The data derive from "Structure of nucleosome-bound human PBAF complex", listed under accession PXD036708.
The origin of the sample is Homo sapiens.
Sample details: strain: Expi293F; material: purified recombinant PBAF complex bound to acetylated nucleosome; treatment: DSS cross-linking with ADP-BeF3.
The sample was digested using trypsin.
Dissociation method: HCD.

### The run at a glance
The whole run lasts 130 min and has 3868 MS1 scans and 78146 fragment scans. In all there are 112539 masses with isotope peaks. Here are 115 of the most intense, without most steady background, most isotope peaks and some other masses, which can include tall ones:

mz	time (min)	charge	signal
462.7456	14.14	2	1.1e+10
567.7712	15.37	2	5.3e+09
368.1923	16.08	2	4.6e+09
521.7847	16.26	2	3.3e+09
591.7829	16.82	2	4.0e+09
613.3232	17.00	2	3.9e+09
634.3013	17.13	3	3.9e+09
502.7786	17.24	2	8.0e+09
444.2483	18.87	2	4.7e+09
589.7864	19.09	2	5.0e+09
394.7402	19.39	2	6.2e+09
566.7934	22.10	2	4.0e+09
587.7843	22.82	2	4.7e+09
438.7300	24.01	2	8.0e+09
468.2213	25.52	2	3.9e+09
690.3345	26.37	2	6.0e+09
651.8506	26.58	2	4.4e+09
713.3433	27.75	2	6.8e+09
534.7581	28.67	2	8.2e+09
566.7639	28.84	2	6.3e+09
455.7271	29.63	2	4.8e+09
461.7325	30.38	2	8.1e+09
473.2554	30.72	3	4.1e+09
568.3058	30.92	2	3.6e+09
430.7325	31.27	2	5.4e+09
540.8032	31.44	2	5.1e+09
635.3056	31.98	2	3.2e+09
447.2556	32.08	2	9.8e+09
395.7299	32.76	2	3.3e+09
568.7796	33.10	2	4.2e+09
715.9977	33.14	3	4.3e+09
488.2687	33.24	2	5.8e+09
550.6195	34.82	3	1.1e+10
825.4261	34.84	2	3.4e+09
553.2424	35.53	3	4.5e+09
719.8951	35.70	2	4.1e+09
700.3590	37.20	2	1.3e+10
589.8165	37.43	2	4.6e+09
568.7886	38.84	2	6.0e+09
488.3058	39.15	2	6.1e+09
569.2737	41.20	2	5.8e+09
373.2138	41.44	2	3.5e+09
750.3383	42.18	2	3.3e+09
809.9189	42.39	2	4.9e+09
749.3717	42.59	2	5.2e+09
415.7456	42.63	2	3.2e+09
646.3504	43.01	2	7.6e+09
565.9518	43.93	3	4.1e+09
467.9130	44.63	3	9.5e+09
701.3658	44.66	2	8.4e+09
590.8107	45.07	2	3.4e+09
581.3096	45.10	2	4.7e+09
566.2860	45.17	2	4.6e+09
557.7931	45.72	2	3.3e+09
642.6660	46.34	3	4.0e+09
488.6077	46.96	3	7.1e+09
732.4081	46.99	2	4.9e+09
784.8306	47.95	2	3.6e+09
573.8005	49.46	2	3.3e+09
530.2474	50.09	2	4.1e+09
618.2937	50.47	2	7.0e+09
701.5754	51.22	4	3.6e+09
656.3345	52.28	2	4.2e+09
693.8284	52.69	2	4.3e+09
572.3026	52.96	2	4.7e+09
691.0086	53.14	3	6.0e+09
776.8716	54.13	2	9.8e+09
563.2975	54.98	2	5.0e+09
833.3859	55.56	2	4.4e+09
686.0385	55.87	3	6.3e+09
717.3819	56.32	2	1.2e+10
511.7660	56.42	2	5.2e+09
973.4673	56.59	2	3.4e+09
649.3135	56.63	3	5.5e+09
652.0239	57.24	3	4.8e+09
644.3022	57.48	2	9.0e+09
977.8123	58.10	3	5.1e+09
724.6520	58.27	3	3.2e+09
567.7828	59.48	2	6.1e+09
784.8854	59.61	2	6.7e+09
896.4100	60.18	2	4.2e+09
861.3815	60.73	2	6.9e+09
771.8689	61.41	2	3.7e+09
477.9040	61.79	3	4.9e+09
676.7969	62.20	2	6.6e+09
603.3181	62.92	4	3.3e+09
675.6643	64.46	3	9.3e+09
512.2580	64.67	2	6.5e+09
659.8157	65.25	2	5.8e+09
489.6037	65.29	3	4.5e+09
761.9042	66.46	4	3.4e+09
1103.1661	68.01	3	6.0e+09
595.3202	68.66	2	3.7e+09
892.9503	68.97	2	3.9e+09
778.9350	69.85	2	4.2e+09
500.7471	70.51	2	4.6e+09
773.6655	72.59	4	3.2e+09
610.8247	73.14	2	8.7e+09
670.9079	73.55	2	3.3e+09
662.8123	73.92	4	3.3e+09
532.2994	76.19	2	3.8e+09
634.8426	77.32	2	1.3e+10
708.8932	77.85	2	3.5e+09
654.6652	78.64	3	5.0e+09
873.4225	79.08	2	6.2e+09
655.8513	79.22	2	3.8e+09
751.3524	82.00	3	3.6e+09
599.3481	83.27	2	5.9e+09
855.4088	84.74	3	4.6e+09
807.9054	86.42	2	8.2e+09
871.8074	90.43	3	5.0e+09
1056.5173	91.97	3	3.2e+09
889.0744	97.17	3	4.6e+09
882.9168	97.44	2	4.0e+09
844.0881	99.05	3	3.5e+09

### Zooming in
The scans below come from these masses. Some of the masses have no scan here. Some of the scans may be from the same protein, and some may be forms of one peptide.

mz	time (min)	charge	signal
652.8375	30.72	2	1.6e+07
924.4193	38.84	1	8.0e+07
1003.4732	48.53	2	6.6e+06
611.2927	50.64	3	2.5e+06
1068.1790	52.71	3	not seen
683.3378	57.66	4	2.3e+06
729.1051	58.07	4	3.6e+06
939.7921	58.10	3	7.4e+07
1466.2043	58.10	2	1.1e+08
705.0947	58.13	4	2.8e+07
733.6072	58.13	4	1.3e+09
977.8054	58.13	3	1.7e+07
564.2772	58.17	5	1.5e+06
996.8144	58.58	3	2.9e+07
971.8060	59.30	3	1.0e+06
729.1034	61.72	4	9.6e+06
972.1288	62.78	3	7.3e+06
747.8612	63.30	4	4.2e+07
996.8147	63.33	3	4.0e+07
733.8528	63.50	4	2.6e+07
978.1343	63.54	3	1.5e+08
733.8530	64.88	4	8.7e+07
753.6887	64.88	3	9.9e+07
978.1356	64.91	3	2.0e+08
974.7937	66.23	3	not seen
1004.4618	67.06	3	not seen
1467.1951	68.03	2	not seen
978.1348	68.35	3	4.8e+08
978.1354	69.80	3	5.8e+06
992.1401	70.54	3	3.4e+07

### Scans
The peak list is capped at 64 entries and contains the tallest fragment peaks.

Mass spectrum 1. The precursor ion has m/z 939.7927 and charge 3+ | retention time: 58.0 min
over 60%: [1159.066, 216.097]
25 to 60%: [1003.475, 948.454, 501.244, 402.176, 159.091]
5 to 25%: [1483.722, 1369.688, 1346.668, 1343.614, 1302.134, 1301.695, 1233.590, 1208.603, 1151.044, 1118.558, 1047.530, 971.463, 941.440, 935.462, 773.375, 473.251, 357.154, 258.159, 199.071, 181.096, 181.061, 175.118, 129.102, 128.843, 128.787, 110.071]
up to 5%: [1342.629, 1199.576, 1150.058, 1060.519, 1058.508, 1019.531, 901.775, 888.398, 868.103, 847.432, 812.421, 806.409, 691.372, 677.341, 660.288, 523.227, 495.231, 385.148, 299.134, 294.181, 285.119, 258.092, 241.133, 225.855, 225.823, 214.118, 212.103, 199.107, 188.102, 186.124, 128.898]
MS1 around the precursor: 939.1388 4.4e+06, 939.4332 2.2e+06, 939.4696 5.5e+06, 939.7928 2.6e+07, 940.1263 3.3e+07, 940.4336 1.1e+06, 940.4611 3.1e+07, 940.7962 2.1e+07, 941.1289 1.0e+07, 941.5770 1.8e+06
Rank 1: SQWVPTLPNSSHHLDAVPC(+57.02)STTINR
P(correct): 0.99
Other contenders: nothing close
Source protein: SWI/SNF-related matrix-associated actin-dependent regulator of chromatin subfamily B member 1 (SMARCB1, Q12824)
Peak identities:
y1 +R 175.12
y6 691.37
y8 +PC(+57.02) 948.45
y9 +V 1047.53
y10 +A 1118.56
y11 +D 1233.59
y12 +L 1346.67
y13 +H 1483.72
y18++ 1003.48
y21++ +PTL 1159.07
y22++ +V 1208.60
b2 +SQ 216.10
b3 +W 402.18
b4 +V 501.24
b7 +PTL 812.42
b17++ 935.46
y21-H2O++ 1150.06
b2-NH3 199.07
b3-NH3 385.15
a2 188.10
a4 473.25
int(PT-H2O) 181.10
int(PT) 199.11
int(PN) 212.10
int(PC(+57.02)) 258.09
int(PNS) 299.13
int(PNSSH) 523.23
imm. H 110.07
imm. W 159.09

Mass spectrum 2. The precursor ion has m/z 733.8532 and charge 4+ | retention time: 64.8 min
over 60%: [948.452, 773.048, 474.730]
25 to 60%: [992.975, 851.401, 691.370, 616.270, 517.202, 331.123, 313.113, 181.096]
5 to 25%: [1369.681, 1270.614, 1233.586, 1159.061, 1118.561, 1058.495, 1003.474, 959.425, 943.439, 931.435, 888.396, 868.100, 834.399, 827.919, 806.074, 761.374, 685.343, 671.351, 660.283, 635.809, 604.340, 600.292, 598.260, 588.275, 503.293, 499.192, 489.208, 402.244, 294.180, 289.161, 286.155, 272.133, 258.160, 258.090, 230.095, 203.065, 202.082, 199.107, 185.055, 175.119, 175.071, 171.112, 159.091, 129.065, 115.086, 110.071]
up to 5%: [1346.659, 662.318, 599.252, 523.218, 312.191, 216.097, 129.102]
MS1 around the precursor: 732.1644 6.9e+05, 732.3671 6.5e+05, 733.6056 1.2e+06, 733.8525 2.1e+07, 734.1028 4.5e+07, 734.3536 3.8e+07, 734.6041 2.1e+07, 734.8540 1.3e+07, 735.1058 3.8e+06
Compared with scan 1, this peptide measures about 115.03 Da heavier. The peaks in common include scan 1's y1, y6, y8, y10, y11, y12, y18++ and y21++. Shifted by that mass, divided by the ion's charge: scan 1's b2 to 331.12 (b3 here), b3 to 517.20 (b4 here), b4 to 616.27 (b5 here), b17++ to 992.98 (b18++ here).
Rank 1: N(+0.98)SQWVPTLPNSSHHLDAVPC(+57.02)STTINR
P(correct): 0.95
Other contenders: nothing close
Source protein: SWI/SNF-related matrix-associated actin-dependent regulator of chromatin subfamily B member 1 (SMARCB1, Q12824)
Peak identities:
y1 +R 175.12
y2 +N 289.16
y3 +I 402.24
y4 +T 503.29
y5 +T 604.34
y6 +S 691.37
y7 +C(+57.02) 851.40
y8 +P 948.45
y8++ 474.73
y10 +AV 1118.56
y11 +D 1233.59
y12 +L 1346.66
y18++ 1003.47
y21++ +PTL 1159.06
y21+++ 773.05
y22+++ +V 806.07
y23+++ +W 868.10
b2 +N(+0.98)S 203.07
b3 +Q 331.12
b4 +W 517.20
b5 +V 616.27
b17++ 943.44
b18++ +V 992.98
b18+++ 662.32
y2-NH3 272.13
b2-H2O 185.06
b3-H2O 313.11
b4-H2O 499.19
b5-H2O 598.26
a2 175.07
a4 489.21
a5 588.28
int(AV) 171.11
int(PT-H2O) 181.10
int(PT) 199.11
int(NS) 202.08
int(SQ) 216.10
int(PC(+57.02)-CO) 230.10
int(PC(+57.02)) 258.09
int(WV-CO) 258.16
int(WV) 286.16
int(PTL-H2O) 294.18
int(PTL) 312.19
int(PNSSHH) 660.28
imm. H 110.07
imm. W 159.09

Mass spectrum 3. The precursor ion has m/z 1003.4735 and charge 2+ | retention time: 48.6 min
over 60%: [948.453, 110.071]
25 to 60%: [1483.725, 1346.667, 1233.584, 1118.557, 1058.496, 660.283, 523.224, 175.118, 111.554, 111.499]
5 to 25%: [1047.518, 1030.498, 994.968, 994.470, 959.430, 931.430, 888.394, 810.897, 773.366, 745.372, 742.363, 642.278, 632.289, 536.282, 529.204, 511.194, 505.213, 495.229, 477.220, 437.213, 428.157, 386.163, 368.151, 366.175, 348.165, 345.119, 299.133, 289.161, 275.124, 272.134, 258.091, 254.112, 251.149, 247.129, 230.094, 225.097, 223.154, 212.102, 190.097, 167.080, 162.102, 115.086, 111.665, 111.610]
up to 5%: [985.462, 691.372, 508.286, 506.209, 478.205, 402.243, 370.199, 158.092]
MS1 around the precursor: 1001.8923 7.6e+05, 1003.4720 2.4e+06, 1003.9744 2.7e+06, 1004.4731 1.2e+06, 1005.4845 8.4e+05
Relative to scan 1, this peptide measures about 811.42 Da lighter. Shared peaks include scan 1's y1, y6, y8, y9, y10, y11, y12 and y13.
Rank 1: PNSSHHLDAVPC(+57.02)STTINR
P(correct): 0.99
Other contenders: nothing close
Source protein: SWI/SNF-related matrix-associated actin-dependent regulator of chromatin subfamily B member 1 (SMARCB1, Q12824)
Peak identities:
y1 +R 175.12
y2 +N 289.16
y3 +I 402.24
y6 +STT 691.37
y8 +PC(+57.02) 948.45
y9 +V 1047.52
y10 +A 1118.56
y11 +D 1233.58
y12 +L 1346.67
y13 +H 1483.73
y13++ 742.36
y14++ +H 810.90
b2 +PN 212.10
b3 +S 299.13
b4 +S 386.16
b5 +H 523.22
b6 +H 660.28
b7 +L 773.37
b8 +D 888.39
b9 +A 959.43
b10 +V 1058.50
y1-NH3 158.09
y2-NH3 272.13
y8-NH3 931.43
y9-NH3 1030.50
b4-H2O 368.15
b5-H2O 505.21
a5 495.23
a6 632.29
a7 745.37
p-H2O++ 994.47
p-NH3++ 994.97
int(HL-CO) 223.15
int(SH) 225.10
int(PC(+57.02)-CO) 230.09
int(HH-CO) 247.13
int(HL) 251.15
int(PC(+57.02)) 258.09
int(HH) 275.12
int(PC(+57.02)S) 345.12
int(HLD) 366.18
int(HLDA) 437.21
imm. H 110.07

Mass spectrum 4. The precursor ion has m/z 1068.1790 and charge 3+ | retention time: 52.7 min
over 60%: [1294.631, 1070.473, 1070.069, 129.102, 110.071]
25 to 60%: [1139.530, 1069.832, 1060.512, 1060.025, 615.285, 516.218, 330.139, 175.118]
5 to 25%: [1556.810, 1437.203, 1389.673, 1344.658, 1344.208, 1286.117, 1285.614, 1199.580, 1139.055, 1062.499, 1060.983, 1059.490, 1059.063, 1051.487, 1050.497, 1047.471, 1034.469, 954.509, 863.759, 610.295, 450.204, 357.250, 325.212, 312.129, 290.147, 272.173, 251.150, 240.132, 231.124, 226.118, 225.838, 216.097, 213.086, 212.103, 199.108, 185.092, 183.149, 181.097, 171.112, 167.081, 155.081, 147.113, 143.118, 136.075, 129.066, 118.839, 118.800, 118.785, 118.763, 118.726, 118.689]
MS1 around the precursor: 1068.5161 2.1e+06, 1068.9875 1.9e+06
Rank 1: NSQWVPTLPNSSHHLDAVPC(+57.02)STTINRN(+0.98)R
P(correct): 0.85
Other contenders: something unlisted (prob. 0.15)
Source protein: SWI/SNF-related matrix-associated actin-dependent regulator of chromatin subfamily B member 1 (SMARCB1, Q12824)
Peak identities:
y1 +R 175.12
y2 +N(+0.98) 290.15
y10++ 610.30
y12 +AV 1389.67
y23++ 1294.63
y25++ +WV 1437.20
b3 +NSQ 330.14
b4 +W 516.22
b5 +V 615.29
y23-H2O++ 1285.61
y23-NH3++ 1286.12
b3-H2O 312.13
p-NH3+++ 1062.50
imm. H 110.07

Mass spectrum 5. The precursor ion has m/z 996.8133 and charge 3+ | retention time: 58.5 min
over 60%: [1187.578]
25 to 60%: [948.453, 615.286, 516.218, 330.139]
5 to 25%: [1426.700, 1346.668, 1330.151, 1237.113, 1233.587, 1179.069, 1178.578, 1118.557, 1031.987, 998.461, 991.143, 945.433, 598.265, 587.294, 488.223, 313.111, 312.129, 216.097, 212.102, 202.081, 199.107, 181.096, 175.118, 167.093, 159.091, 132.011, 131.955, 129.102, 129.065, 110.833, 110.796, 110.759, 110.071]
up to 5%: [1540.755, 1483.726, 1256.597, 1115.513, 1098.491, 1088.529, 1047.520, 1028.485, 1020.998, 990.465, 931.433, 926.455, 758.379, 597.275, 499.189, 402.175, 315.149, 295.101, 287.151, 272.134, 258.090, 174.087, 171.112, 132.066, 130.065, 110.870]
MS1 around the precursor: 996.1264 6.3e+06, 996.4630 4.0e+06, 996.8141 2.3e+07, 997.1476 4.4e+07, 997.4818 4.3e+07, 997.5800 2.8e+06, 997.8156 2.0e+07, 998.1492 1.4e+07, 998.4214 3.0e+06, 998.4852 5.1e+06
Against scan 2, this peptide measures about 56.03 Da heavier. Recurring here: scan 2's y1, y8, y10, y11 and y12. Shifted by that mass, divided by the ion's charge: scan 2's b18++ to 1021.00.
Rank 1: NSQWVPTLPNSSH(+57.02)HLDAVPC(+57.02)STTINR
P(correct): 0.50
Other contenders: NSQWVPTLPNSSHH(+57.02)LDAVPC(+57.02)STTINR (prob. 0.15); something unlisted (prob. 0.35)
The doubt is over which residue is modified.
Source protein: SWI/SNF-related matrix-associated actin-dependent regulator of chromatin subfamily B member 1 (SMARCB1, Q12824), if the peptide is right
Peak identities (first sequence):
y1 +R 175.12
y8 948.45
y9 +V 1047.52
y10 +A 1118.56
y11 +D 1233.59
y12 +L 1346.67
y13 +H 1483.73
y18++ 1031.99
y19++ +L 1088.53
y21++ +PT 1187.58
y22++ +V 1237.11
y23++ +W 1330.15
b2 +NS 202.08
b3 +Q 330.14
b4 +W 516.22
b5 +V 615.29
b18++ 1021.00
y2-NH3 272.13
y8-NH3 931.43
y21-H2O++ 1178.58
y21-NH3++ 1179.07
b3-H2O 312.13
b3-NH3 313.11
b4-NH3 499.19
b5-H2O 597.28
b5-NH3 598.27
a2 174.09
a4 488.22
a5 587.29
p-NH3+++ 991.14
int(AV) 171.11
int(PT-H2O) 181.10
int(PT) 199.11
int(PN) 212.10
int(SQ) 216.10
int(PC(+57.02)) 258.09
int(SQW) 402.18
imm. H 110.07
imm. W 159.09

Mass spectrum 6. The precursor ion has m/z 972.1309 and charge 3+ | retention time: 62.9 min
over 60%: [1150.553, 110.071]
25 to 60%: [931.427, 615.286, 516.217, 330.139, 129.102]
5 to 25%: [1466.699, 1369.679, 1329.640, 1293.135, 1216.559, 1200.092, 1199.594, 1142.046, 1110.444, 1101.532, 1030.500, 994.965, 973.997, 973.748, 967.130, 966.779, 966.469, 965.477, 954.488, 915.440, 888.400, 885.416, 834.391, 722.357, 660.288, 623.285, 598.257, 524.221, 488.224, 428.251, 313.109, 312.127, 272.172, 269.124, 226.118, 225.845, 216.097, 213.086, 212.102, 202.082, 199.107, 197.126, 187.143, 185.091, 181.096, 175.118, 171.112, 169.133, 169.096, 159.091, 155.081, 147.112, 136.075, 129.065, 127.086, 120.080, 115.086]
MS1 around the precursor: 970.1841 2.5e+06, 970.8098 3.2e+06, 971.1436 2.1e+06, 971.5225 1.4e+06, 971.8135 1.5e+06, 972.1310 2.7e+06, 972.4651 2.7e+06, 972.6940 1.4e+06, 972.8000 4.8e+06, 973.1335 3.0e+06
Against scan 4, the neutral mass is about 288.14 Da lighter. The peaks in common include that scan's b3, b4, b5 and y1. Moved by the same mass, divided by the ion's charge: that scan's y12 to 1101.53 (y10 here), y23++ to 1150.55 (y21++ here), y25++ to 1293.14 (y23++ here).
Rank 1: NSQWVPTLPNSSHHLDAVPC(+57.02)STTIN(-17.03)R
P(correct): 0.65
Other contenders: something unlisted (prob. 0.35)
Source protein: SWI/SNF-related matrix-associated actin-dependent regulator of chromatin subfamily B member 1 (SMARCB1, Q12824), if the peptide is right
Peak identities:
y1 +R 175.12
y8 931.43
y9 +V 1030.50
y10 +A 1101.53
y11 +D 1216.56
y12 +L 1329.64
y13 +H 1466.70
y18++ 994.97
y21++ +PTL 1150.55
y22++ +V 1200.09
y23++ +W 1293.14
b2 +NS 202.08
b3 +Q 330.14
b4 +W 516.22
b5 +V 615.29
y21-NH3++ 1142.05
b3-H2O 312.13
b5-NH3 598.26
a4 488.22
int(VP-CO) 169.13
int(AV) 171.11
int(PT-H2O) 181.10
int(VP) 197.13
int(PT) 199.11
int(PN) 212.10
int(SQ) 216.10
imm. H 110.07
imm. W 159.09

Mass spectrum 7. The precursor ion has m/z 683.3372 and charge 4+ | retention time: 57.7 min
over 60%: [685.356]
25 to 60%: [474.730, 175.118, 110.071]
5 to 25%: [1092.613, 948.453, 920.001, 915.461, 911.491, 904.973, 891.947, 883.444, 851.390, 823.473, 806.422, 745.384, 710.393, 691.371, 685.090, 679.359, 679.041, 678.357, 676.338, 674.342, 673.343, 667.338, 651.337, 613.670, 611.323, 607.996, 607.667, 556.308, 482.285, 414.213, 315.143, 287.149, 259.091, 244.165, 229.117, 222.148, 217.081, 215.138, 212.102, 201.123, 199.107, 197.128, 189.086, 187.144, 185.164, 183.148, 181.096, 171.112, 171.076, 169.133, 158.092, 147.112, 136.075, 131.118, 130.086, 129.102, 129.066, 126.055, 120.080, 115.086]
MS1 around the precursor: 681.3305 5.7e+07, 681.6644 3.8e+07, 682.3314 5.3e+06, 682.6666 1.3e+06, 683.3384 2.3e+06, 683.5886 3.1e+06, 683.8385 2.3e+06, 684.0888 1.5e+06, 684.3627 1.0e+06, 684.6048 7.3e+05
Relative to scan 1, this peptide measures about 87.04 Da lighter. Recurring here: that scan's y1, y6 and y8. Moved by the same mass, divided by the ion's charge: scan 1's b3 to 315.14 (b2 here), b4 to 414.21 (b3 here), b17++ to 891.95 (b16++ here).
Rank 1: QWVPTLPNSSHHLDAVPC(+57.02)STTINR
P(correct): 0.90
Other contenders: nothing close
Source protein: SWI/SNF-related matrix-associated actin-dependent regulator of chromatin subfamily B member 1 (SMARCB1, Q12824)
Peak identities:
y1 +R 175.12
y6 691.37
y8 +PC(+57.02) 948.45
y8++ 474.73
b2 +QW 315.14
b3 +V 414.21
b16++ 891.95
y1-NH3 158.09
y6-NH3 674.34
a2 287.15
imm. H 110.07

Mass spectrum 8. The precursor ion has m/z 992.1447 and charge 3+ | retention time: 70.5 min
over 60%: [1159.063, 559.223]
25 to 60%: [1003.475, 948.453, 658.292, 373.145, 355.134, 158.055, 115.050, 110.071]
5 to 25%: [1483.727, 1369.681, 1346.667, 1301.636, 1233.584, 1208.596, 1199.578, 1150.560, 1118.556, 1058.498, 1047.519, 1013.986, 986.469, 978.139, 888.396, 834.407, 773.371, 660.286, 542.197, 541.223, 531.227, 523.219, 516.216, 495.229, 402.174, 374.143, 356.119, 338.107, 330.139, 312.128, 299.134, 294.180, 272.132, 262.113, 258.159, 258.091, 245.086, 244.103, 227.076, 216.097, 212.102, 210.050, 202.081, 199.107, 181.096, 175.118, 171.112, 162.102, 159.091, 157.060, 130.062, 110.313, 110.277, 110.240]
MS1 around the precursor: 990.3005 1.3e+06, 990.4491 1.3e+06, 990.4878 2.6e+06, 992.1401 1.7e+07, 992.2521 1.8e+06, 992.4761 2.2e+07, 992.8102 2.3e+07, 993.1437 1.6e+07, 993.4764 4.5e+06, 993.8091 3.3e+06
Relative to scan 2, this peptide measures about 42.03 Da heavier. Shared peaks include that scan's y1, y8, y10, y11, y12, y18++ and y21++. Moved by the same mass, divided by the ion's charge: that scan's b2 to 245.09, b3 to 373.15, b4 to 559.22, b5 to 658.29, b18++ to 1013.99.
Rank 1: (+43.01)-NSQWVPTLPNSSHHLDAVPC(+57.02)STTINR
P(correct): 0.90
Other contenders: nothing close
Source protein: SWI/SNF-related matrix-associated actin-dependent regulator of chromatin subfamily B member 1 (SMARCB1, Q12824)
Peak identities:
y1 +R 175.12
y8 948.45
y9 +V 1047.52
y10 +A 1118.56
y11 +D 1233.58
y12 +L 1346.67
y13 +H 1483.73
y18++ 1003.48
y21++ +PTL 1159.06
y22++ +V 1208.60
y23++ +W 1301.64
b1 +(+43.01)-N 158.06
b2 +S 245.09
b3 +Q 373.15
b4 +W 559.22
b5 +V 658.29
b18++ 1013.99
y2-NH3 272.13
y21-NH3++ 1150.56
b2-H2O 227.08
b3-H2O 355.13
b3-NH3 356.12
b4-NH3 542.20
a1 130.06
a4 531.23
p-NH3+++ 986.47
int(AV) 171.11
int(PT-H2O) 181.10
int(PT) 199.11
int(NS) 202.08
int(PN) 212.10
int(SQ) 216.10
int(PC(+57.02)) 258.09
int(PNS) 299.13
int(SSH) 312.13
int(SQW) 402.17
int(PNSSH) 523.22
imm. H 110.07
imm. W 159.09

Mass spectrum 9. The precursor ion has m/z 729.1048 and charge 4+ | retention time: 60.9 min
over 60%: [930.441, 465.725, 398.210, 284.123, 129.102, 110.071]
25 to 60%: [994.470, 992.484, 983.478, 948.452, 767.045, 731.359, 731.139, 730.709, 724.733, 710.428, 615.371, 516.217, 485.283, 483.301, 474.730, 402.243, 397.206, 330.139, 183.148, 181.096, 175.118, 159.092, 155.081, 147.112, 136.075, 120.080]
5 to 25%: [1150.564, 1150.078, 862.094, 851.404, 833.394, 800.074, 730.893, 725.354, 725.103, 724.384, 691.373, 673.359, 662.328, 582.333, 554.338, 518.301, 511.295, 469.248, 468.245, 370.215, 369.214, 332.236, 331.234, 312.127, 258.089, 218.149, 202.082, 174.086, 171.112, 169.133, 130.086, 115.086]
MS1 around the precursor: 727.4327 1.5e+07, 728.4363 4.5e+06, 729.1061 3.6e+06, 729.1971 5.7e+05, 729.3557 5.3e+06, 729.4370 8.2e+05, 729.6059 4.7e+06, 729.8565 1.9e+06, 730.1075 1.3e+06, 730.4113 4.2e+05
Rank 1: none found

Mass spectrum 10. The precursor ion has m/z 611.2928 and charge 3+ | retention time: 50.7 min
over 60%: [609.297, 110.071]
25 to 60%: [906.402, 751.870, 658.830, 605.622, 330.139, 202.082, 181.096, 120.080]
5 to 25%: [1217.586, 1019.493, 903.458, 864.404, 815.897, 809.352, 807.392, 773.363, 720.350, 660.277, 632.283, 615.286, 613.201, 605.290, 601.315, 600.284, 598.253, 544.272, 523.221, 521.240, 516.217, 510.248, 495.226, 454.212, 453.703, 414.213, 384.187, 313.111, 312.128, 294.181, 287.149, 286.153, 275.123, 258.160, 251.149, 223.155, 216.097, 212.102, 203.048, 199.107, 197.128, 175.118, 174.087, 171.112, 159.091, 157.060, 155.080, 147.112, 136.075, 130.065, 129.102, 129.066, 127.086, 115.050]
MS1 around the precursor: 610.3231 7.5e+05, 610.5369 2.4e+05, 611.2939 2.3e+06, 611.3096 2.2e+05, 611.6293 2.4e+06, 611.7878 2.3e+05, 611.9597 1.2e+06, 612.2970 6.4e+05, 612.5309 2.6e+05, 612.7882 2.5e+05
Against scan 4, this peptide measures about 1370.66 Da lighter. The peaks in common include that scan's b3, b4 and b5. Shifted by that mass, divided by the ion's charge: scan 4's y23++ to 609.30 (y11++ here), y25++ to 751.87 (y13++ here).
Rank 1: NSQWVPTLPNSSHHLD
P(correct): 0.99
Other contenders: nothing close
Source protein: SWI/SNF-related matrix-associated actin-dependent regulator of chromatin subfamily B member 1 (SMARCB1, Q12824)
Peak identities:
y3 +HLD 384.19
y4 +H 521.24
y7 +NSS 809.35
y8 +P 906.40
y8++ 453.70
y9 +L 1019.49
y9++ 510.25
y11 +PT 1217.59
y11++ 609.30
y12++ +V 658.83
y13++ +W 751.87
y14++ +Q 815.90
y14+++ 544.27
b2 +NS 202.08
b3 +Q 330.14
b4 +W 516.22
b5 +V 615.29
y11-H2O++ 600.28
y14-NH3++ 807.39
b3-H2O 312.13
b3-NH3 313.11
b5-NH3 598.25
a2 174.09
p-H2O+++ 605.29
p-NH3+++ 605.62
int(PT-CO) 171.11
int(PT-H2O) 181.10
int(VP) 197.13
int(PT) 199.11
int(PN) 212.10
int(SQ) 216.10
int(HL-CO) 223.16
int(HL) 251.15
int(WV-CO) 258.16
int(HH) 275.12
int(WV) 286.15
int(QWV) 414.21
int(PNSSH) 523.22
imm. H 110.07
imm. W 159.09

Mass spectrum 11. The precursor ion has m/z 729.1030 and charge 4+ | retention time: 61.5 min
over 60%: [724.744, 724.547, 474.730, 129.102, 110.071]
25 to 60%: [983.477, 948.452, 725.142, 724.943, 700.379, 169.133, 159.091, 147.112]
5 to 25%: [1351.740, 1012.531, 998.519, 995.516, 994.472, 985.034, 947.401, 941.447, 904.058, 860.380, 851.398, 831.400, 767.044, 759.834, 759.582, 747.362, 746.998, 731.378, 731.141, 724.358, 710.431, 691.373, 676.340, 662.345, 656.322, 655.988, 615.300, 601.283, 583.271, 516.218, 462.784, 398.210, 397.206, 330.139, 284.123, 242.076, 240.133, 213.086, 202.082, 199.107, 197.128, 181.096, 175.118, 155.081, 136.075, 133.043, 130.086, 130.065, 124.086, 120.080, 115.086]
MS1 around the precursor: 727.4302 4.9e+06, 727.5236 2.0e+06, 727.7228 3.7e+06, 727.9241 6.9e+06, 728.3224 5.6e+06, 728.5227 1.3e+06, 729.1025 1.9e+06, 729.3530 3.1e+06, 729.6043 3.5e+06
Rank 1: NSQWVPTLPNSSHHLD(-18.01)AVPC(+57.02)STTINR
P(correct): 0.15
Other contenders: NSQWVPTLPNSS(-18.01)HHLDAVPC(+57.02)STTINR (prob. 0.10); NSQWVPTLPNS(-18.01)SHHLDAVPC(+57.02)STTINR (prob. 0.10); something unlisted (prob. 0.65)
The doubt is over which residue is modified.
Source protein: SWI/SNF-related matrix-associated actin-dependent regulator of chromatin subfamily B member 1 (SMARCB1, Q12824), if the peptide is right
Peak identities (first sequence):
y1 +R 175.12
y6 691.37
y7 +C(+57.02) 851.40
y8 +P 948.45
y8++ 474.73
y18++ 994.47
y21+++ +PTL 767.04
b2 +NS 202.08
b3 +Q 330.14
b4 +W 516.22
b18++ 983.48
b18+++ 655.99
y12-NH3++ 656.32
y13-H2O++ 724.36
imm. H 110.07
imm. C(cam) 133.04
imm. W 159.09

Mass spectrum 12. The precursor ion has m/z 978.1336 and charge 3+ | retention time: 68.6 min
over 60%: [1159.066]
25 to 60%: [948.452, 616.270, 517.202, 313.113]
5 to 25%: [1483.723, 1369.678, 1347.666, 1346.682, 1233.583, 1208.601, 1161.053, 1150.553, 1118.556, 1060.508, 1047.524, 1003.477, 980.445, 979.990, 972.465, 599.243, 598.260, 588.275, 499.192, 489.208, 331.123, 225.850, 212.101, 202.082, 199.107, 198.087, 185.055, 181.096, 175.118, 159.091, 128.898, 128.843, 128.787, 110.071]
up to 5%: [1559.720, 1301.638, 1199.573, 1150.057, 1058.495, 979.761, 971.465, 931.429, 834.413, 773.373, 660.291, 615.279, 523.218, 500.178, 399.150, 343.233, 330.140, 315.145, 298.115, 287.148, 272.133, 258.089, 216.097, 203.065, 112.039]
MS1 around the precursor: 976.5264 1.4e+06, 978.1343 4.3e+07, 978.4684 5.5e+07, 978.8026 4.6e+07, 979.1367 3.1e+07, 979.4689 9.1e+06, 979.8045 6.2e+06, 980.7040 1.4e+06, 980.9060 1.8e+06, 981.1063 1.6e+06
The same neutral mass as scan 2, in a different charge state, but 4 min later. Recurring here: scan 2's b4, b5, y1, y8, y10, y11, y18++ and y21++.
Rank 1: N(+0.98)SQWVPTLPNSSHHLDAVPC(+57.02)STTINR
P(correct): 0.75
Other contenders: NSQ(+0.98)WVPTLPNSSHHLDAVPC(+57.02)STTINR (prob. 0.15)
The doubt is over which residue is modified.
Source protein: SWI/SNF-related matrix-associated actin-dependent regulator of chromatin subfamily B member 1 (SMARCB1, Q12824)
Peak identities (first sequence):
y1 +R 175.12
y8 948.45
y9 +V 1047.52
y10 +A 1118.56
y11 +D 1233.58
y13 +HL 1483.72
y18++ 1003.48
y21++ +PTL 1159.07
y22++ +V 1208.60
y23++ +W 1301.64
b2 +N(+0.98)S 203.07
b3 +Q 331.12
b4 +W 517.20
b5 +V 616.27
y2-NH3 272.13
y8-NH3 931.43
y21-H2O++ 1150.06
y21-NH3++ 1150.55
b2-H2O 185.06
b3-H2O 313.11
b4-H2O 499.19
b4-NH3 500.18
b5-H2O 598.26
b5-NH3 599.24
a4 489.21
a5 588.28
p-NH3+++ 972.47
int(PT-H2O) 181.10
int(SQ-H2O) 198.09
int(PT) 199.11
int(NS) 202.08
int(PN) 212.10
int(SQ) 216.10
int(PC(+57.02)) 258.09
int(QW-CO) 287.15
int(QW) 315.15
imm. H 110.07
imm. W 159.09

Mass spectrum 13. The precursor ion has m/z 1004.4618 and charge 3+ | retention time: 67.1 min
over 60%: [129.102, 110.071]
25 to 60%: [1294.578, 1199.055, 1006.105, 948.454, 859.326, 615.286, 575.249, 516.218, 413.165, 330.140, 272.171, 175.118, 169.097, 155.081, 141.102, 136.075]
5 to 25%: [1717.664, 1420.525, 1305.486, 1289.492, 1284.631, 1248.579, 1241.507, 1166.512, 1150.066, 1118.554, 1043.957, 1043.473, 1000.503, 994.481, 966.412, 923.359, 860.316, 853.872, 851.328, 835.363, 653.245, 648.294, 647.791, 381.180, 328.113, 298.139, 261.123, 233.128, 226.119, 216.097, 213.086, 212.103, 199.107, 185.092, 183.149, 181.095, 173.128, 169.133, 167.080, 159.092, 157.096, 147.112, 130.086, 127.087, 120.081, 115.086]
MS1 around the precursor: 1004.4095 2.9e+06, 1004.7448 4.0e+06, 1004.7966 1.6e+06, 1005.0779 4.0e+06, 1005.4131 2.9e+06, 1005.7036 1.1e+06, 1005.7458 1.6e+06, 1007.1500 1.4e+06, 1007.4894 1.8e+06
Rank 1: NSQWVPTLPNSS(+79.97)HHLDAVPC(+57.02)STTINR
P(correct): 0.35
Other contenders: NSQWVPTLPNS(+79.97)SHHLDAVPC(+57.02)STTINR (prob. 0.30); something unlisted (prob. 0.35)
The doubt is over which residue is modified.
Source protein: SWI/SNF-related matrix-associated actin-dependent regulator of chromatin subfamily B member 1 (SMARCB1, Q12824), if the peptide is right
Peak identities (first sequence):
y1 +R 175.12
y8 948.45
y10 +AV 1118.55
y21++ 1199.06
y22++ +V 1248.58
b3 +NSQ 330.14
b4 +W 516.22
b5 +V 615.29
y21-H3PO4++ 1150.07
imm. H 110.07
imm. W 159.09

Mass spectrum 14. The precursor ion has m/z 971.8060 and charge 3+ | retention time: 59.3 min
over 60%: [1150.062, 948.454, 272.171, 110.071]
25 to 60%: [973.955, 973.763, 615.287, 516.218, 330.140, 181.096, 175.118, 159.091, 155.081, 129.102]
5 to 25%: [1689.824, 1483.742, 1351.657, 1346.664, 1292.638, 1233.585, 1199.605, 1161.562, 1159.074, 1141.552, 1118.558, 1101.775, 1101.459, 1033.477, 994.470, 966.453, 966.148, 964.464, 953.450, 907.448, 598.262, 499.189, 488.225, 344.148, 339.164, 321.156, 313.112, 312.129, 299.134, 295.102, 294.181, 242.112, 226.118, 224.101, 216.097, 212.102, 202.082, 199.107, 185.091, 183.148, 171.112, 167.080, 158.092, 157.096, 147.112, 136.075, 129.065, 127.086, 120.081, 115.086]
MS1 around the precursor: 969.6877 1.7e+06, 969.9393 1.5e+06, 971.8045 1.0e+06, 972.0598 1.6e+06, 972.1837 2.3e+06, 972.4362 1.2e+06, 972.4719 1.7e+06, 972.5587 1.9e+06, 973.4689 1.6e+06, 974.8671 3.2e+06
Rank 1: NSQWVPTLPNSS(-18.01)HHLDAVPC(+57.02)STTINR
P(correct): 0.25
Other contenders: NSQWVPTLPNS(-18.01)SHHLDAVPC(+57.02)STTINR (prob. 0.15); something unlisted (prob. 0.60)
The doubt is over which residue is modified.
Source protein: SWI/SNF-related matrix-associated actin-dependent regulator of chromatin subfamily B member 1 (SMARCB1, Q12824), if the peptide is right
Peak identities (first sequence):
y1 +R 175.12
y8 948.45
y10 +AV 1118.56
y11 +D 1233.59
y12 +L 1346.66
y18++ 994.47
y21++ +PTL 1150.06
y22++ +V 1199.61
y23++ +W 1292.64
b2 +NS 202.08
b3 +Q 330.14
b4 +W 516.22
b5 +V 615.29
y1-NH3 158.09
y21-NH3++ 1141.55
b3-H2O 312.13
b3-NH3 313.11
b4-NH3 499.19
b5-NH3 598.26
a4 488.23
int(AV) 171.11
int(PT-H2O) 181.10
int(PT) 199.11
int(PN) 212.10
int(SQ) 216.10
int(PNS) 299.13
int(S(-18.01)HH) 344.15
imm. H 110.07
imm. W 159.09

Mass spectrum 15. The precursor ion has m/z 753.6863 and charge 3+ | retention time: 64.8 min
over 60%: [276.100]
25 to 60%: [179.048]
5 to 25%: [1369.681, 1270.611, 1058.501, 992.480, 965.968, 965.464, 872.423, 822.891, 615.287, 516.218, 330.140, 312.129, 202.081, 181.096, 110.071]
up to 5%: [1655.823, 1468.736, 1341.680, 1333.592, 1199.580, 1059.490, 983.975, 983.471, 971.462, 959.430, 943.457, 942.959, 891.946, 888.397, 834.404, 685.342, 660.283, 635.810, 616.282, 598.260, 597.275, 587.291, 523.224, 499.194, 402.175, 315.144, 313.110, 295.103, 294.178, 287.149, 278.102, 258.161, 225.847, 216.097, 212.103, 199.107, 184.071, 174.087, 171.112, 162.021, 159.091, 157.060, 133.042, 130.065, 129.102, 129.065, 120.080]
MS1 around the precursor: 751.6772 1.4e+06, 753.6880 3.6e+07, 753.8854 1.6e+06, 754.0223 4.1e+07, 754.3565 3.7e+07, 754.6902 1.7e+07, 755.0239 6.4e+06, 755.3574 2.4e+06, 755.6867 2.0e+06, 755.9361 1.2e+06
Relative to scan 10, this peptide measures about 427.18 Da heavier. Recurring here: scan 10's b2, b3, b4 and b5. Moved by the same mass, divided by the ion's charge: scan 10's y8 to 1333.59 (y12 here), y11++ to 822.89 (y15++ here), y12++ to 872.42 (y16++ here), y13++ to 965.46 (y17++ here).
Rank 1: NSQWVPTLPNSSHHLDAVPC(+57.02)
P(correct): 0.90
Other contenders: nothing close
Source protein: SWI/SNF-related matrix-associated actin-dependent regulator of chromatin subfamily B member 1 (SMARCB1, Q12824)
Peak identities:
y1 +C(+57.02) 179.05
y2 +P 276.10
y12 1333.59
y15++ +PTL 822.89
y16++ +V 872.42
y17++ +W 965.46
b2 +NS 202.08
b3 +Q 330.14
b4 +W 516.22
b5 +V 615.29
b18++ 992.48
b2-H2O 184.07
b3-H2O 312.13
b3-NH3 313.11
b4-NH3 499.19
b5-H2O 597.28
b5-NH3 598.26
b18-H2O++ 983.47
b18-NH3++ 983.98
a2 174.09
a5 587.29
int(AV) 171.11
int(PT-H2O) 181.10
int(PT) 199.11
int(PN) 212.10
int(SQ) 216.10
int(QW-CO) 287.15
int(QW) 315.14
int(SQW) 402.18
int(PNSSH) 523.22
int(PNSSHH) 660.28
imm. H 110.07
imm. C(cam) 133.04
imm. W 159.09
y17++ isotope 965.97

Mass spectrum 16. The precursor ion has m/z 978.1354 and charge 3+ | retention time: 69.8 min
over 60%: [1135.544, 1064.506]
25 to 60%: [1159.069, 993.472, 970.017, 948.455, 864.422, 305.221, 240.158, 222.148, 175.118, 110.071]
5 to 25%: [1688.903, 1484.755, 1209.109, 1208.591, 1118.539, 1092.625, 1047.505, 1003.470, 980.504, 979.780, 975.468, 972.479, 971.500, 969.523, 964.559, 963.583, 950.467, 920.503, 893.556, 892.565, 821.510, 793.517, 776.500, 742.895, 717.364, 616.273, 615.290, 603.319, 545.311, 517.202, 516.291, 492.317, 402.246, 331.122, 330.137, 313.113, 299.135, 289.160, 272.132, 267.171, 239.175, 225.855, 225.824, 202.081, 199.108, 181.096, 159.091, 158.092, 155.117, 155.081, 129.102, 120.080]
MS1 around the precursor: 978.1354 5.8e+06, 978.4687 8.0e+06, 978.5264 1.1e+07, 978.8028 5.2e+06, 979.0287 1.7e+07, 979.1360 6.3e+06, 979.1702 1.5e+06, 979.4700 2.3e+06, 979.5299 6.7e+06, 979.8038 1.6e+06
Rank 1: NSQ(+0.98)WVPTLPNSSHHLDAVPC(+57.02)STTINR
P(correct): 0.50
Other contenders: N(+0.98)SQWVPTLPNSSHHLDAVPC(+57.02)STTINR (prob. 0.40)
The doubt is over which residue is modified.
Source protein: SWI/SNF-related matrix-associated actin-dependent regulator of chromatin subfamily B member 1 (SMARCB1, Q12824)
Peak identities (first sequence):
y1 +R 175.12
y2 +N 289.16
y3 +I 402.25
y8 948.46
y9 +V 1047.51
y18++ 1003.47
y21++ +PTL 1159.07
y22++ +V 1208.59
b2 +NS 202.08
b3 +Q(+0.98) 331.12
b4 +W 517.20
b5 +V 616.27
y1-NH3 158.09
y2-NH3 272.13
b3-H2O 313.11
p-NH3+++ 972.48
int(PNS) 299.14
imm. H 110.07
imm. W 159.09

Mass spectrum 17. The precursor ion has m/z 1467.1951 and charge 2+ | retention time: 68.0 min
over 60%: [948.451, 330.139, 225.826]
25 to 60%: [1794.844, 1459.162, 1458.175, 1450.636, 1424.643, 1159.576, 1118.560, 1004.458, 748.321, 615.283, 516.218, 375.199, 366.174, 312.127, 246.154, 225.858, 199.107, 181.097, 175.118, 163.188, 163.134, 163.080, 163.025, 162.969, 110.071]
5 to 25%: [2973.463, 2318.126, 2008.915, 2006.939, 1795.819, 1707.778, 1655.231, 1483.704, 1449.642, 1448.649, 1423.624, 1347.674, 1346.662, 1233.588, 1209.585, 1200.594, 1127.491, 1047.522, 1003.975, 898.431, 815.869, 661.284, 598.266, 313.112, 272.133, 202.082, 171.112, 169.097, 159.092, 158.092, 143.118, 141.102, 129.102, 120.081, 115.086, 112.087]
Rank 1: NSQWVPTLPN(+0.98)SSHHLDAVPC(+57.02)STTINR picked at isotope +1
P(correct): 0.90
Other contenders: nothing close
Source protein: SWI/SNF-related matrix-associated actin-dependent regulator of chromatin subfamily B member 1 (SMARCB1, Q12824)
Peak identities:
y1 +R 175.12
y8 948.45
y9 +V 1047.52
y10 +A 1118.56
y11 +D 1233.59
y12 +L 1346.66
y13 +H 1483.70
y16 +SSH 1794.84
y18 +PN(+0.98) 2006.94
y18++ 1003.98
y21 +PTL 2318.13
y21++ 1159.58
b2 +NS 202.08
b3 +Q 330.14
b4 +W 516.22
b5 +V 615.28
y1-NH3 158.09
y2-NH3 272.13
y22-NH3++ 1200.59
b3-H2O 312.13
b3-NH3 313.11
b5-NH3 598.27
p-NH3++ 1458.18
int(AV-CO) 143.12
int(AV) 171.11
int(PT-H2O) 181.10
int(PT) 199.11
int(HLD) 366.17
imm. H 110.07
imm. R-NH3 112.09
imm. W 159.09
y12 isotope 1347.67

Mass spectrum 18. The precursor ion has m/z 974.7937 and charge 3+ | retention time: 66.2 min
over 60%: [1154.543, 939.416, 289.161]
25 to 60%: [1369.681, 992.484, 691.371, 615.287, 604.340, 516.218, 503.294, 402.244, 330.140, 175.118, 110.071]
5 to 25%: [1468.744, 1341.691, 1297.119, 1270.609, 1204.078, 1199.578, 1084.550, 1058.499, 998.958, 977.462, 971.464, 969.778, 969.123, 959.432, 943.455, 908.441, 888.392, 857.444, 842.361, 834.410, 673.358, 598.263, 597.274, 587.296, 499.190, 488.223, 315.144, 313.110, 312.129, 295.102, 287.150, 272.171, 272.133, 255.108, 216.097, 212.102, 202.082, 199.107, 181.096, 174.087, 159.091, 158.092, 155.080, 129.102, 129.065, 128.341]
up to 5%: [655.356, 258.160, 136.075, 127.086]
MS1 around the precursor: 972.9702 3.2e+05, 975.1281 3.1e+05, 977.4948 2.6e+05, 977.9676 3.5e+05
Against scan 2, the neutral mass is about 10.02 Da lighter. The peaks in common include scan 2's y1, y2, y3, y4, y5 and y6.
Rank 1: NSQWVPTLPNSSHHLDAVPC(+47.98)STTINR
P(correct): 0.90
Other contenders: nothing close
Source protein: SWI/SNF-related matrix-associated actin-dependent regulator of chromatin subfamily B member 1 (SMARCB1, Q12824)
Peak identities:
y1 +R 175.12
y2 +N 289.16
y3 +I 402.24
y4 +T 503.29
y5 +T 604.34
y6 +S 691.37
y7 +C(+47.98) 842.36
y8 +P 939.42
y18++ 998.96
y21++ +PTL 1154.54
y22++ +V 1204.08
y23++ +W 1297.12
b2 +NS 202.08
b3 +Q 330.14
b4 +W 516.22
b5 +V 615.29
b18++ 992.48
y1-NH3 158.09
y2-NH3 272.13
y6-H2O 673.36
b3-H2O 312.13
b3-NH3 313.11
b4-NH3 499.19
b5-H2O 597.27
b5-NH3 598.26
a2 174.09
a4 488.22
a5 587.30
p-NH3+++ 969.12
int(PT-H2O) 181.10
int(PT) 199.11
int(PN) 212.10
int(SQ) 216.10
int(QW-CO) 287.15
int(QW) 315.14
imm. H 110.07
imm. W 159.09

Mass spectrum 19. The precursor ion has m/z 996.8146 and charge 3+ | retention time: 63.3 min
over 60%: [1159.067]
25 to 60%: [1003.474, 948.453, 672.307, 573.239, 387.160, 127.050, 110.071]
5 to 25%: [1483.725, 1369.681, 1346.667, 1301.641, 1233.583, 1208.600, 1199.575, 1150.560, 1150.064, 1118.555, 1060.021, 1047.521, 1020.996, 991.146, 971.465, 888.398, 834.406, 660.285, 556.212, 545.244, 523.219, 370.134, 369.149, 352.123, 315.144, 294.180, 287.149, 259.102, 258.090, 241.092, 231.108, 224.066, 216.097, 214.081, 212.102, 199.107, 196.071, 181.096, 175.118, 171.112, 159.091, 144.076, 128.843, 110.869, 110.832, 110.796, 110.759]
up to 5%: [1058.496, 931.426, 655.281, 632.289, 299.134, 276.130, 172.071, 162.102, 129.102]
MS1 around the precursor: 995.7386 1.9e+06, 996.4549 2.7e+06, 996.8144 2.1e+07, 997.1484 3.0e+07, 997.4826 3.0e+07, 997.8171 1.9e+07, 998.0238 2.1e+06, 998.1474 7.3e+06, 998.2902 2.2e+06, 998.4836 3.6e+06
Compared with scan 8, this peptide measures about 14.01 Da heavier. Shared peaks include scan 8's y10, y11, y12, y13, y18++, y21++, y22++ and y23++. Moved by the same mass: scan 8's b1 to 172.07, b2 to 259.10, b3 to 387.16, b4 to 573.24, b5 to 672.31.
Rank 1: (+57.02)-NSQWVPTLPNSSHHLDAVPC(+57.02)STTINR
P(correct): 0.90
Other contenders: nothing close
Source protein: SWI/SNF-related matrix-associated actin-dependent regulator of chromatin subfamily B member 1 (SMARCB1, Q12824)
Peak identities:
y1 +R 175.12
y8 948.45
y9 +V 1047.52
y10 +A 1118.56
y11 +D 1233.58
y12 +L 1346.67
y13 +H 1483.73
y18++ 1003.47
y19++ +L 1060.02
y21++ +PT 1159.07
y22++ +V 1208.60
y23++ +W 1301.64
b1 +(+57.02)-N 172.07
b2 +S 259.10
b3 +Q 387.16
b4 +W 573.24
b5 +V 672.31
b17++ 971.47
b18++ +V 1021.00
y8-NH3 931.43
y21-H2O++ 1150.06
y21-NH3++ 1150.56
b2-H2O 241.09
b3-H2O 369.15
b3-NH3 370.13
b4-NH3 556.21
b5-NH3 655.28
a1 144.08
a2 231.11
a4 545.24
p-NH3+++ 991.15
int(AV) 171.11
int(PT-H2O) 181.10
int(PT) 199.11
int(PN) 212.10
int(SQ) 216.10
int(PC(+57.02)) 258.09
int(QW-CO) 287.15
int(PNS) 299.13
int(QW) 315.14
int(PNSSHH) 660.29
imm. H 110.07
imm. W 159.09

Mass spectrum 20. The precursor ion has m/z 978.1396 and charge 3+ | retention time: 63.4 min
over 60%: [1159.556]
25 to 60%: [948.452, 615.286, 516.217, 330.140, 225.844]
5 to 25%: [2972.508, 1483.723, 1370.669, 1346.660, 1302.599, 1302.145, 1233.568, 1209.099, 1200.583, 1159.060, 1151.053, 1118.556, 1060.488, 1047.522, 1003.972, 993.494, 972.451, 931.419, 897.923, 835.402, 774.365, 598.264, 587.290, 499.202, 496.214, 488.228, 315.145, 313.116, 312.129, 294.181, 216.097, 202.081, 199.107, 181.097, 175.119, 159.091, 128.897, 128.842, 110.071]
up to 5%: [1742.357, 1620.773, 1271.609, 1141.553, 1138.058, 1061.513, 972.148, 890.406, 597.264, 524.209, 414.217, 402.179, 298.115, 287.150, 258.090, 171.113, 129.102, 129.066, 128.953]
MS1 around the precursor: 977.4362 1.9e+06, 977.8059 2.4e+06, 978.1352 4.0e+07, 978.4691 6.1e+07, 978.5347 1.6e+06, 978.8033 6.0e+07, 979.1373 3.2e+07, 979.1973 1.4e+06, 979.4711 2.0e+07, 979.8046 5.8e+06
Same neutral mass as scan 2, at another charge. A modification may sit on another residue here, which would move the fragments between the two sites. The peaks in common include scan 2's y1, y8, y10, y11 and y12.
Rank 1: NSQWVPTLPN(+0.98)SSHHLDAVPC(+57.02)STTINR
P(correct): 0.90
Other contenders: nothing close
Source protein: SWI/SNF-related matrix-associated actin-dependent regulator of chromatin subfamily B member 1 (SMARCB1, Q12824)
Peak identities:
y1 +R 175.12
y8 948.45
y9 +V 1047.52
y10 +A 1118.56
y11 +D 1233.57
y12 +L 1346.66
y13 +H 1483.72
y14 +H 1620.77
y16++ +SS 897.92
y18++ +PN(+0.98) 1003.97
y21++ +PTL 1159.56
y22++ +V 1209.10
y23++ +W 1302.15
b2 +NS 202.08
b3 +Q 330.14
b4 +W 516.22
b5 +V 615.29
y8-NH3 931.42
y21-NH3++ 1151.05
y22-NH3++ 1200.58
b3-H2O 312.13
b3-NH3 313.12
b5-NH3 598.26
a5 587.29
p-NH3+++ 972.45
int(AV) 171.11
int(PT-H2O) 181.10
int(PT) 199.11
int(SQ) 216.10
int(PC(+57.02)) 258.09
int(QW-CO) 287.15
int(QW) 315.15
int(PN(+0.98)SSH) 524.21
imm. H 110.07
imm. W 159.09

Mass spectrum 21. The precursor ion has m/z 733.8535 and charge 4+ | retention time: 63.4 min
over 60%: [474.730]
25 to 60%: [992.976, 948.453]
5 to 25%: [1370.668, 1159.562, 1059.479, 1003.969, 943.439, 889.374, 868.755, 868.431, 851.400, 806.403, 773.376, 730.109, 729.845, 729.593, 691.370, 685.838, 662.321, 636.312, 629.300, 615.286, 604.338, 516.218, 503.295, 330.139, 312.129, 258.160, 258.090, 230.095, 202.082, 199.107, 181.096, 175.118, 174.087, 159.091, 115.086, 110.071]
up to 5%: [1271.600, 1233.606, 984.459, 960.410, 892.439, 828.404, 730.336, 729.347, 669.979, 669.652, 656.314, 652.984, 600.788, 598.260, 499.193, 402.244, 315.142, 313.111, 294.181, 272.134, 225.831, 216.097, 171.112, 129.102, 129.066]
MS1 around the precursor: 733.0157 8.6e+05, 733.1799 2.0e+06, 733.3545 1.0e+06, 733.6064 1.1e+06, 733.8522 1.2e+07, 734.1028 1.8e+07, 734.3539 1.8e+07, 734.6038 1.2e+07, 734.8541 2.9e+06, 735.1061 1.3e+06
Same precursor as scan 2. A modification may sit on another residue here, which would move the fragments between the two sites. Recurring here: scan 2's y1, y3, y4, y5, y6, y7, y8 and y8++.
Rank 1: NSQWVPTLPN(+0.98)SSHHLDAVPC(+57.02)STTINR
P(correct): 0.80
Other contenders: something unlisted (prob. 0.20)
Source protein: SWI/SNF-related matrix-associated actin-dependent regulator of chromatin subfamily B member 1 (SMARCB1, Q12824), if the peptide is right
Peak identities:
y1 +R 175.12
y3 +IN 402.24
y4 +T 503.30
y5 +T 604.34
y6 +S 691.37
y7 +C(+57.02) 851.40
y8 +P 948.45
y8++ 474.73
y18++ 1003.97
y18+++ 669.65
y21++ +PTL 1159.56
y21+++ 773.38
y22+++ +V 806.40
y23+++ +W 868.43
b2 +NS 202.08
b3 +Q 330.14
b4 +W 516.22
b5 +V 615.29
b17++ 943.44
b17+++ 629.30
b18++ +V 992.98
b18+++ 662.32
y2-NH3 272.13
b3-H2O 312.13
b3-NH3 313.11
b4-NH3 499.19
b5-NH3 598.26
b18-NH3++ 984.46
a2 174.09
p-H2O++++ 729.35
p-NH3++++ 729.59
int(AV) 171.11
int(PT-H2O) 181.10
int(PT) 199.11
int(SQ) 216.10
int(PC(+57.02)-CO) 230.10
int(PC(+57.02)) 258.09
int(QW) 315.14
imm. H 110.07
imm. W 159.09
p-NH3++++ isotope 729.85

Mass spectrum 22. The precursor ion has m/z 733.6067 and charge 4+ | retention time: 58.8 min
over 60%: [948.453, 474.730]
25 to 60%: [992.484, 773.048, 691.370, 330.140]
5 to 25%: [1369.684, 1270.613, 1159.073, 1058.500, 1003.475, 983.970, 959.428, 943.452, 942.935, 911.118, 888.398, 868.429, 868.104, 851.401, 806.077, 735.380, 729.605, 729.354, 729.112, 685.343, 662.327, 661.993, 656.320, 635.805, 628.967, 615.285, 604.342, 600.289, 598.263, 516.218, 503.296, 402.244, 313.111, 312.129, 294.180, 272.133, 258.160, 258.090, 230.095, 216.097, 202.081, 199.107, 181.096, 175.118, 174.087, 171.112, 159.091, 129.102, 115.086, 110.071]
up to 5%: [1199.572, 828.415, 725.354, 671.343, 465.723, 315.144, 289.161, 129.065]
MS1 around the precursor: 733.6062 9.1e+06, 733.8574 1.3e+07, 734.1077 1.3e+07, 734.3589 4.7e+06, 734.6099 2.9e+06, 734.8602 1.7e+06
Compared with scan 19, the neutral mass is about 57.02 Da lighter. Shared peaks include scan 19's y1, y8, y18++ and y21++. Shifted by that mass, divided by the ion's charge: that scan's b2 to 202.08, b3 to 330.14, b4 to 516.22, b5 to 615.29, b18++ to 992.48.
Rank 1: NSQWVPTLPNSSHHLDAVPC(+57.02)STTINR
P(correct): 0.99
Other contenders: nothing close
Source protein: SWI/SNF-related matrix-associated actin-dependent regulator of chromatin subfamily B member 1 (SMARCB1, Q12824)
Peak identities:
y1 +R 175.12
y2 +N 289.16
y3 +I 402.24
y4 +T 503.30
y5 +T 604.34
y6 +S 691.37
y7 +C(+57.02) 851.40
y8 +P 948.45
y8++ 474.73
y18++ 1003.48
y21++ +PTL 1159.07
y21+++ 773.05
y22+++ +V 806.08
y23+++ +W 868.10
b2 +NS 202.08
b3 +Q 330.14
b4 +W 516.22
b5 +V 615.29
b17+++ 628.97
b18++ +V 992.48
b18+++ 661.99
y2-NH3 272.13
y8-H2O++ 465.72
b3-H2O 312.13
b3-NH3 313.11
b5-NH3 598.26
b18-NH3++ 983.97
a2 174.09
p-NH3++++ 729.35
int(AV) 171.11
int(PT-H2O) 181.10
int(PT) 199.11
int(SQ) 216.10
int(PC(+57.02)-CO) 230.10
int(PC(+57.02)) 258.09
int(QW) 315.14
imm. H 110.07
imm. W 159.09
b18+++ isotope 662.33
p-NH3++++ isotope 729.61

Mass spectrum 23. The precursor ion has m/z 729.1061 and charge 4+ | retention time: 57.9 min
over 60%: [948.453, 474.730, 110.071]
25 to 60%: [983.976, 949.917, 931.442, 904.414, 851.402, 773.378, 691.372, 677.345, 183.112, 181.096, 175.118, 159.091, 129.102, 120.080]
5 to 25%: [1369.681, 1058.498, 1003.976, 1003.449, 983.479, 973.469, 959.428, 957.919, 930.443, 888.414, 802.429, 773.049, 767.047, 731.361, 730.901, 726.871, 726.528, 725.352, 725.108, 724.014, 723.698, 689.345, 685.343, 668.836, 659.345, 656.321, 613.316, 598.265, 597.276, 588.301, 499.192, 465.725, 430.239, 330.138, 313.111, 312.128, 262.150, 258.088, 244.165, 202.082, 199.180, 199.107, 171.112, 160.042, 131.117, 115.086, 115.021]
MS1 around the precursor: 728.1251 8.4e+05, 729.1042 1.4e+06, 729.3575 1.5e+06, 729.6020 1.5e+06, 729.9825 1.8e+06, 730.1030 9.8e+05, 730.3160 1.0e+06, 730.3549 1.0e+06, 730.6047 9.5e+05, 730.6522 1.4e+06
Rank 1: NSQWVPTLPNSSHHLD(-18.01)AVPC(+57.02)STTINR
P(correct): 0.10
Other contenders: NSQWVPT(-18.01)LPNSSHHLDAVPC(+57.02)STTINR (prob. 0.10); NSQWVPTLPNS(-18.01)SHHLDAVPC(+57.02)STTINR (prob. 0.10); NSQWVPTLPNSS(-18.01)HHLDAVPC(+57.02)STTINR (prob. 0.10); something unlisted (prob. 0.60)
The doubt is over which residue is modified.
Source protein: SWI/SNF-related matrix-associated actin-dependent regulator of chromatin subfamily B member 1 (SMARCB1, Q12824), if the peptide is right
Peak identities (first sequence):
y1 +R 175.12
y6 691.37
y7 +C(+57.02) 851.40
y8 +P 948.45
y8++ 474.73
y21+++ 767.05
b2 +NS 202.08
b3 +Q 330.14
b18++ 983.48
y8-H2O 930.44
y8-H2O++ 465.73
y12-NH3++ 656.32
b3-H2O 312.13
b3-NH3 313.11
b4-NH3 499.19
b5-H2O 597.28
b5-NH3 598.27
int(AV) 171.11
int(PT-H2O) 181.10
int(PT) 199.11
int(PC(+57.02)) 258.09
imm. H 110.07
imm. W 159.09
b18++ isotope 983.98

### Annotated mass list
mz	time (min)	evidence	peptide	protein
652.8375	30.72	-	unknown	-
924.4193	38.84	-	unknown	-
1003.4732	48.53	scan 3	PNSSHHLDAVPC(+57.02)STTINR	SMARCB1
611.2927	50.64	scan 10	NSQWVPTLPNSSHHLD	SMARCB1
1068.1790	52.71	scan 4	NSQWVPTLPNSSHHLDAVPC(+57.02)STTINRN(+0.98)R	SMARCB1
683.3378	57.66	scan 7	QWVPTLPNSSHHLDAVPC(+57.02)STTINR	SMARCB1
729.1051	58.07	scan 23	NSQWVPTLPNSSHHLD(-18.01)AVPC(+57.02)STTINR (only a guess)	SMARCB1, if the peptide is right
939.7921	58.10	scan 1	SQWVPTLPNSSHHLDAVPC(+57.02)STTINR	SMARCB1
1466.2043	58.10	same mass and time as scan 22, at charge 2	NSQWVPTLPNSSHHLDAVPC(+57.02)STTINR	SMARCB1
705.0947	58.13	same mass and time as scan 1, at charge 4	SQWVPTLPNSSHHLDAVPC(+57.02)STTINR	SMARCB1
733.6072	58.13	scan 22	NSQWVPTLPNSSHHLDAVPC(+57.02)STTINR	SMARCB1
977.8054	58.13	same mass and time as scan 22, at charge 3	NSQWVPTLPNSSHHLDAVPC(+57.02)STTINR	SMARCB1
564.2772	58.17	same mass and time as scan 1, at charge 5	SQWVPTLPNSSHHLDAVPC(+57.02)STTINR	SMARCB1
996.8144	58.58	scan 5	NSQWVPTLPNSSH(+57.02)HLDAVPC(+57.02)STTINR (uncertain)	SMARCB1, if the peptide is right
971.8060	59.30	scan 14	NSQWVPTLPNSS(-18.01)HHLDAVPC(+57.02)STTINR (only a guess)	SMARCB1, if the peptide is right
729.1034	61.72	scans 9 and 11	NSQWVPTLPNSSHHLD(-18.01)AVPC(+57.02)STTINR (only a guess)	SMARCB1, if the peptide is right
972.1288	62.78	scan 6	NSQWVPTLPNSSHHLDAVPC(+57.02)STTIN(-17.03)R (uncertain)	SMARCB1, if the peptide is right
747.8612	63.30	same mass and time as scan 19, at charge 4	(+57.02)-NSQWVPTLPNSSHHLDAVPC(+57.02)STTINR	SMARCB1
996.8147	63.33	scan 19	(+57.02)-NSQWVPTLPNSSHHLDAVPC(+57.02)STTINR	SMARCB1
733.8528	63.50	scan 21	NSQWVPTLPN(+0.98)SSHHLDAVPC(+57.02)STTINR (uncertain)	SMARCB1, if the peptide is right
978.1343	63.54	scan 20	NSQWVPTLPN(+0.98)SSHHLDAVPC(+57.02)STTINR	SMARCB1
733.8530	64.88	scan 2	N(+0.98)SQWVPTLPNSSHHLDAVPC(+57.02)STTINR	SMARCB1
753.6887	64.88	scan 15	NSQWVPTLPNSSHHLDAVPC(+57.02)	SMARCB1
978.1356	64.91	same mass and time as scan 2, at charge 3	N(+0.98)SQWVPTLPNSSHHLDAVPC(+57.02)STTINR	SMARCB1
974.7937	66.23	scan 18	NSQWVPTLPNSSHHLDAVPC(+47.98)STTINR	SMARCB1
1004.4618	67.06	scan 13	NSQWVPTLPNSS(+79.97)HHLDAVPC(+57.02)STTINR (only a guess)	SMARCB1, if the peptide is right
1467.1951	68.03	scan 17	NSQWVPTLPN(+0.98)SSHHLDAVPC(+57.02)STTINR picked at isotope +1	SMARCB1
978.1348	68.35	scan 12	N(+0.98)SQWVPTLPNSSHHLDAVPC(+57.02)STTINR (site uncertain)	SMARCB1
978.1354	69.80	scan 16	NSQ(+0.98)WVPTLPNSSHHLDAVPC(+57.02)STTINR (site uncertain)	SMARCB1
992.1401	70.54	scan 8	(+43.01)-NSQWVPTLPNSSHHLDAVPC(+57.02)STTINR	SMARCB1

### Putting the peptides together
- Scans 1, 2, 3, 4, 7, 8, 10, 12, 15, 16, 17, 18, 19, 20 and 22: 7 peptides of SWI/SNF-related matrix-associated actin-dependent regulator of chromatin subfamily B member 1 (SMARCB1, Q12824). These scans cover residues 128-155 of its 385 residues. Scans 5, 6, 11, 13, 14, 21 and 23 may belong here too.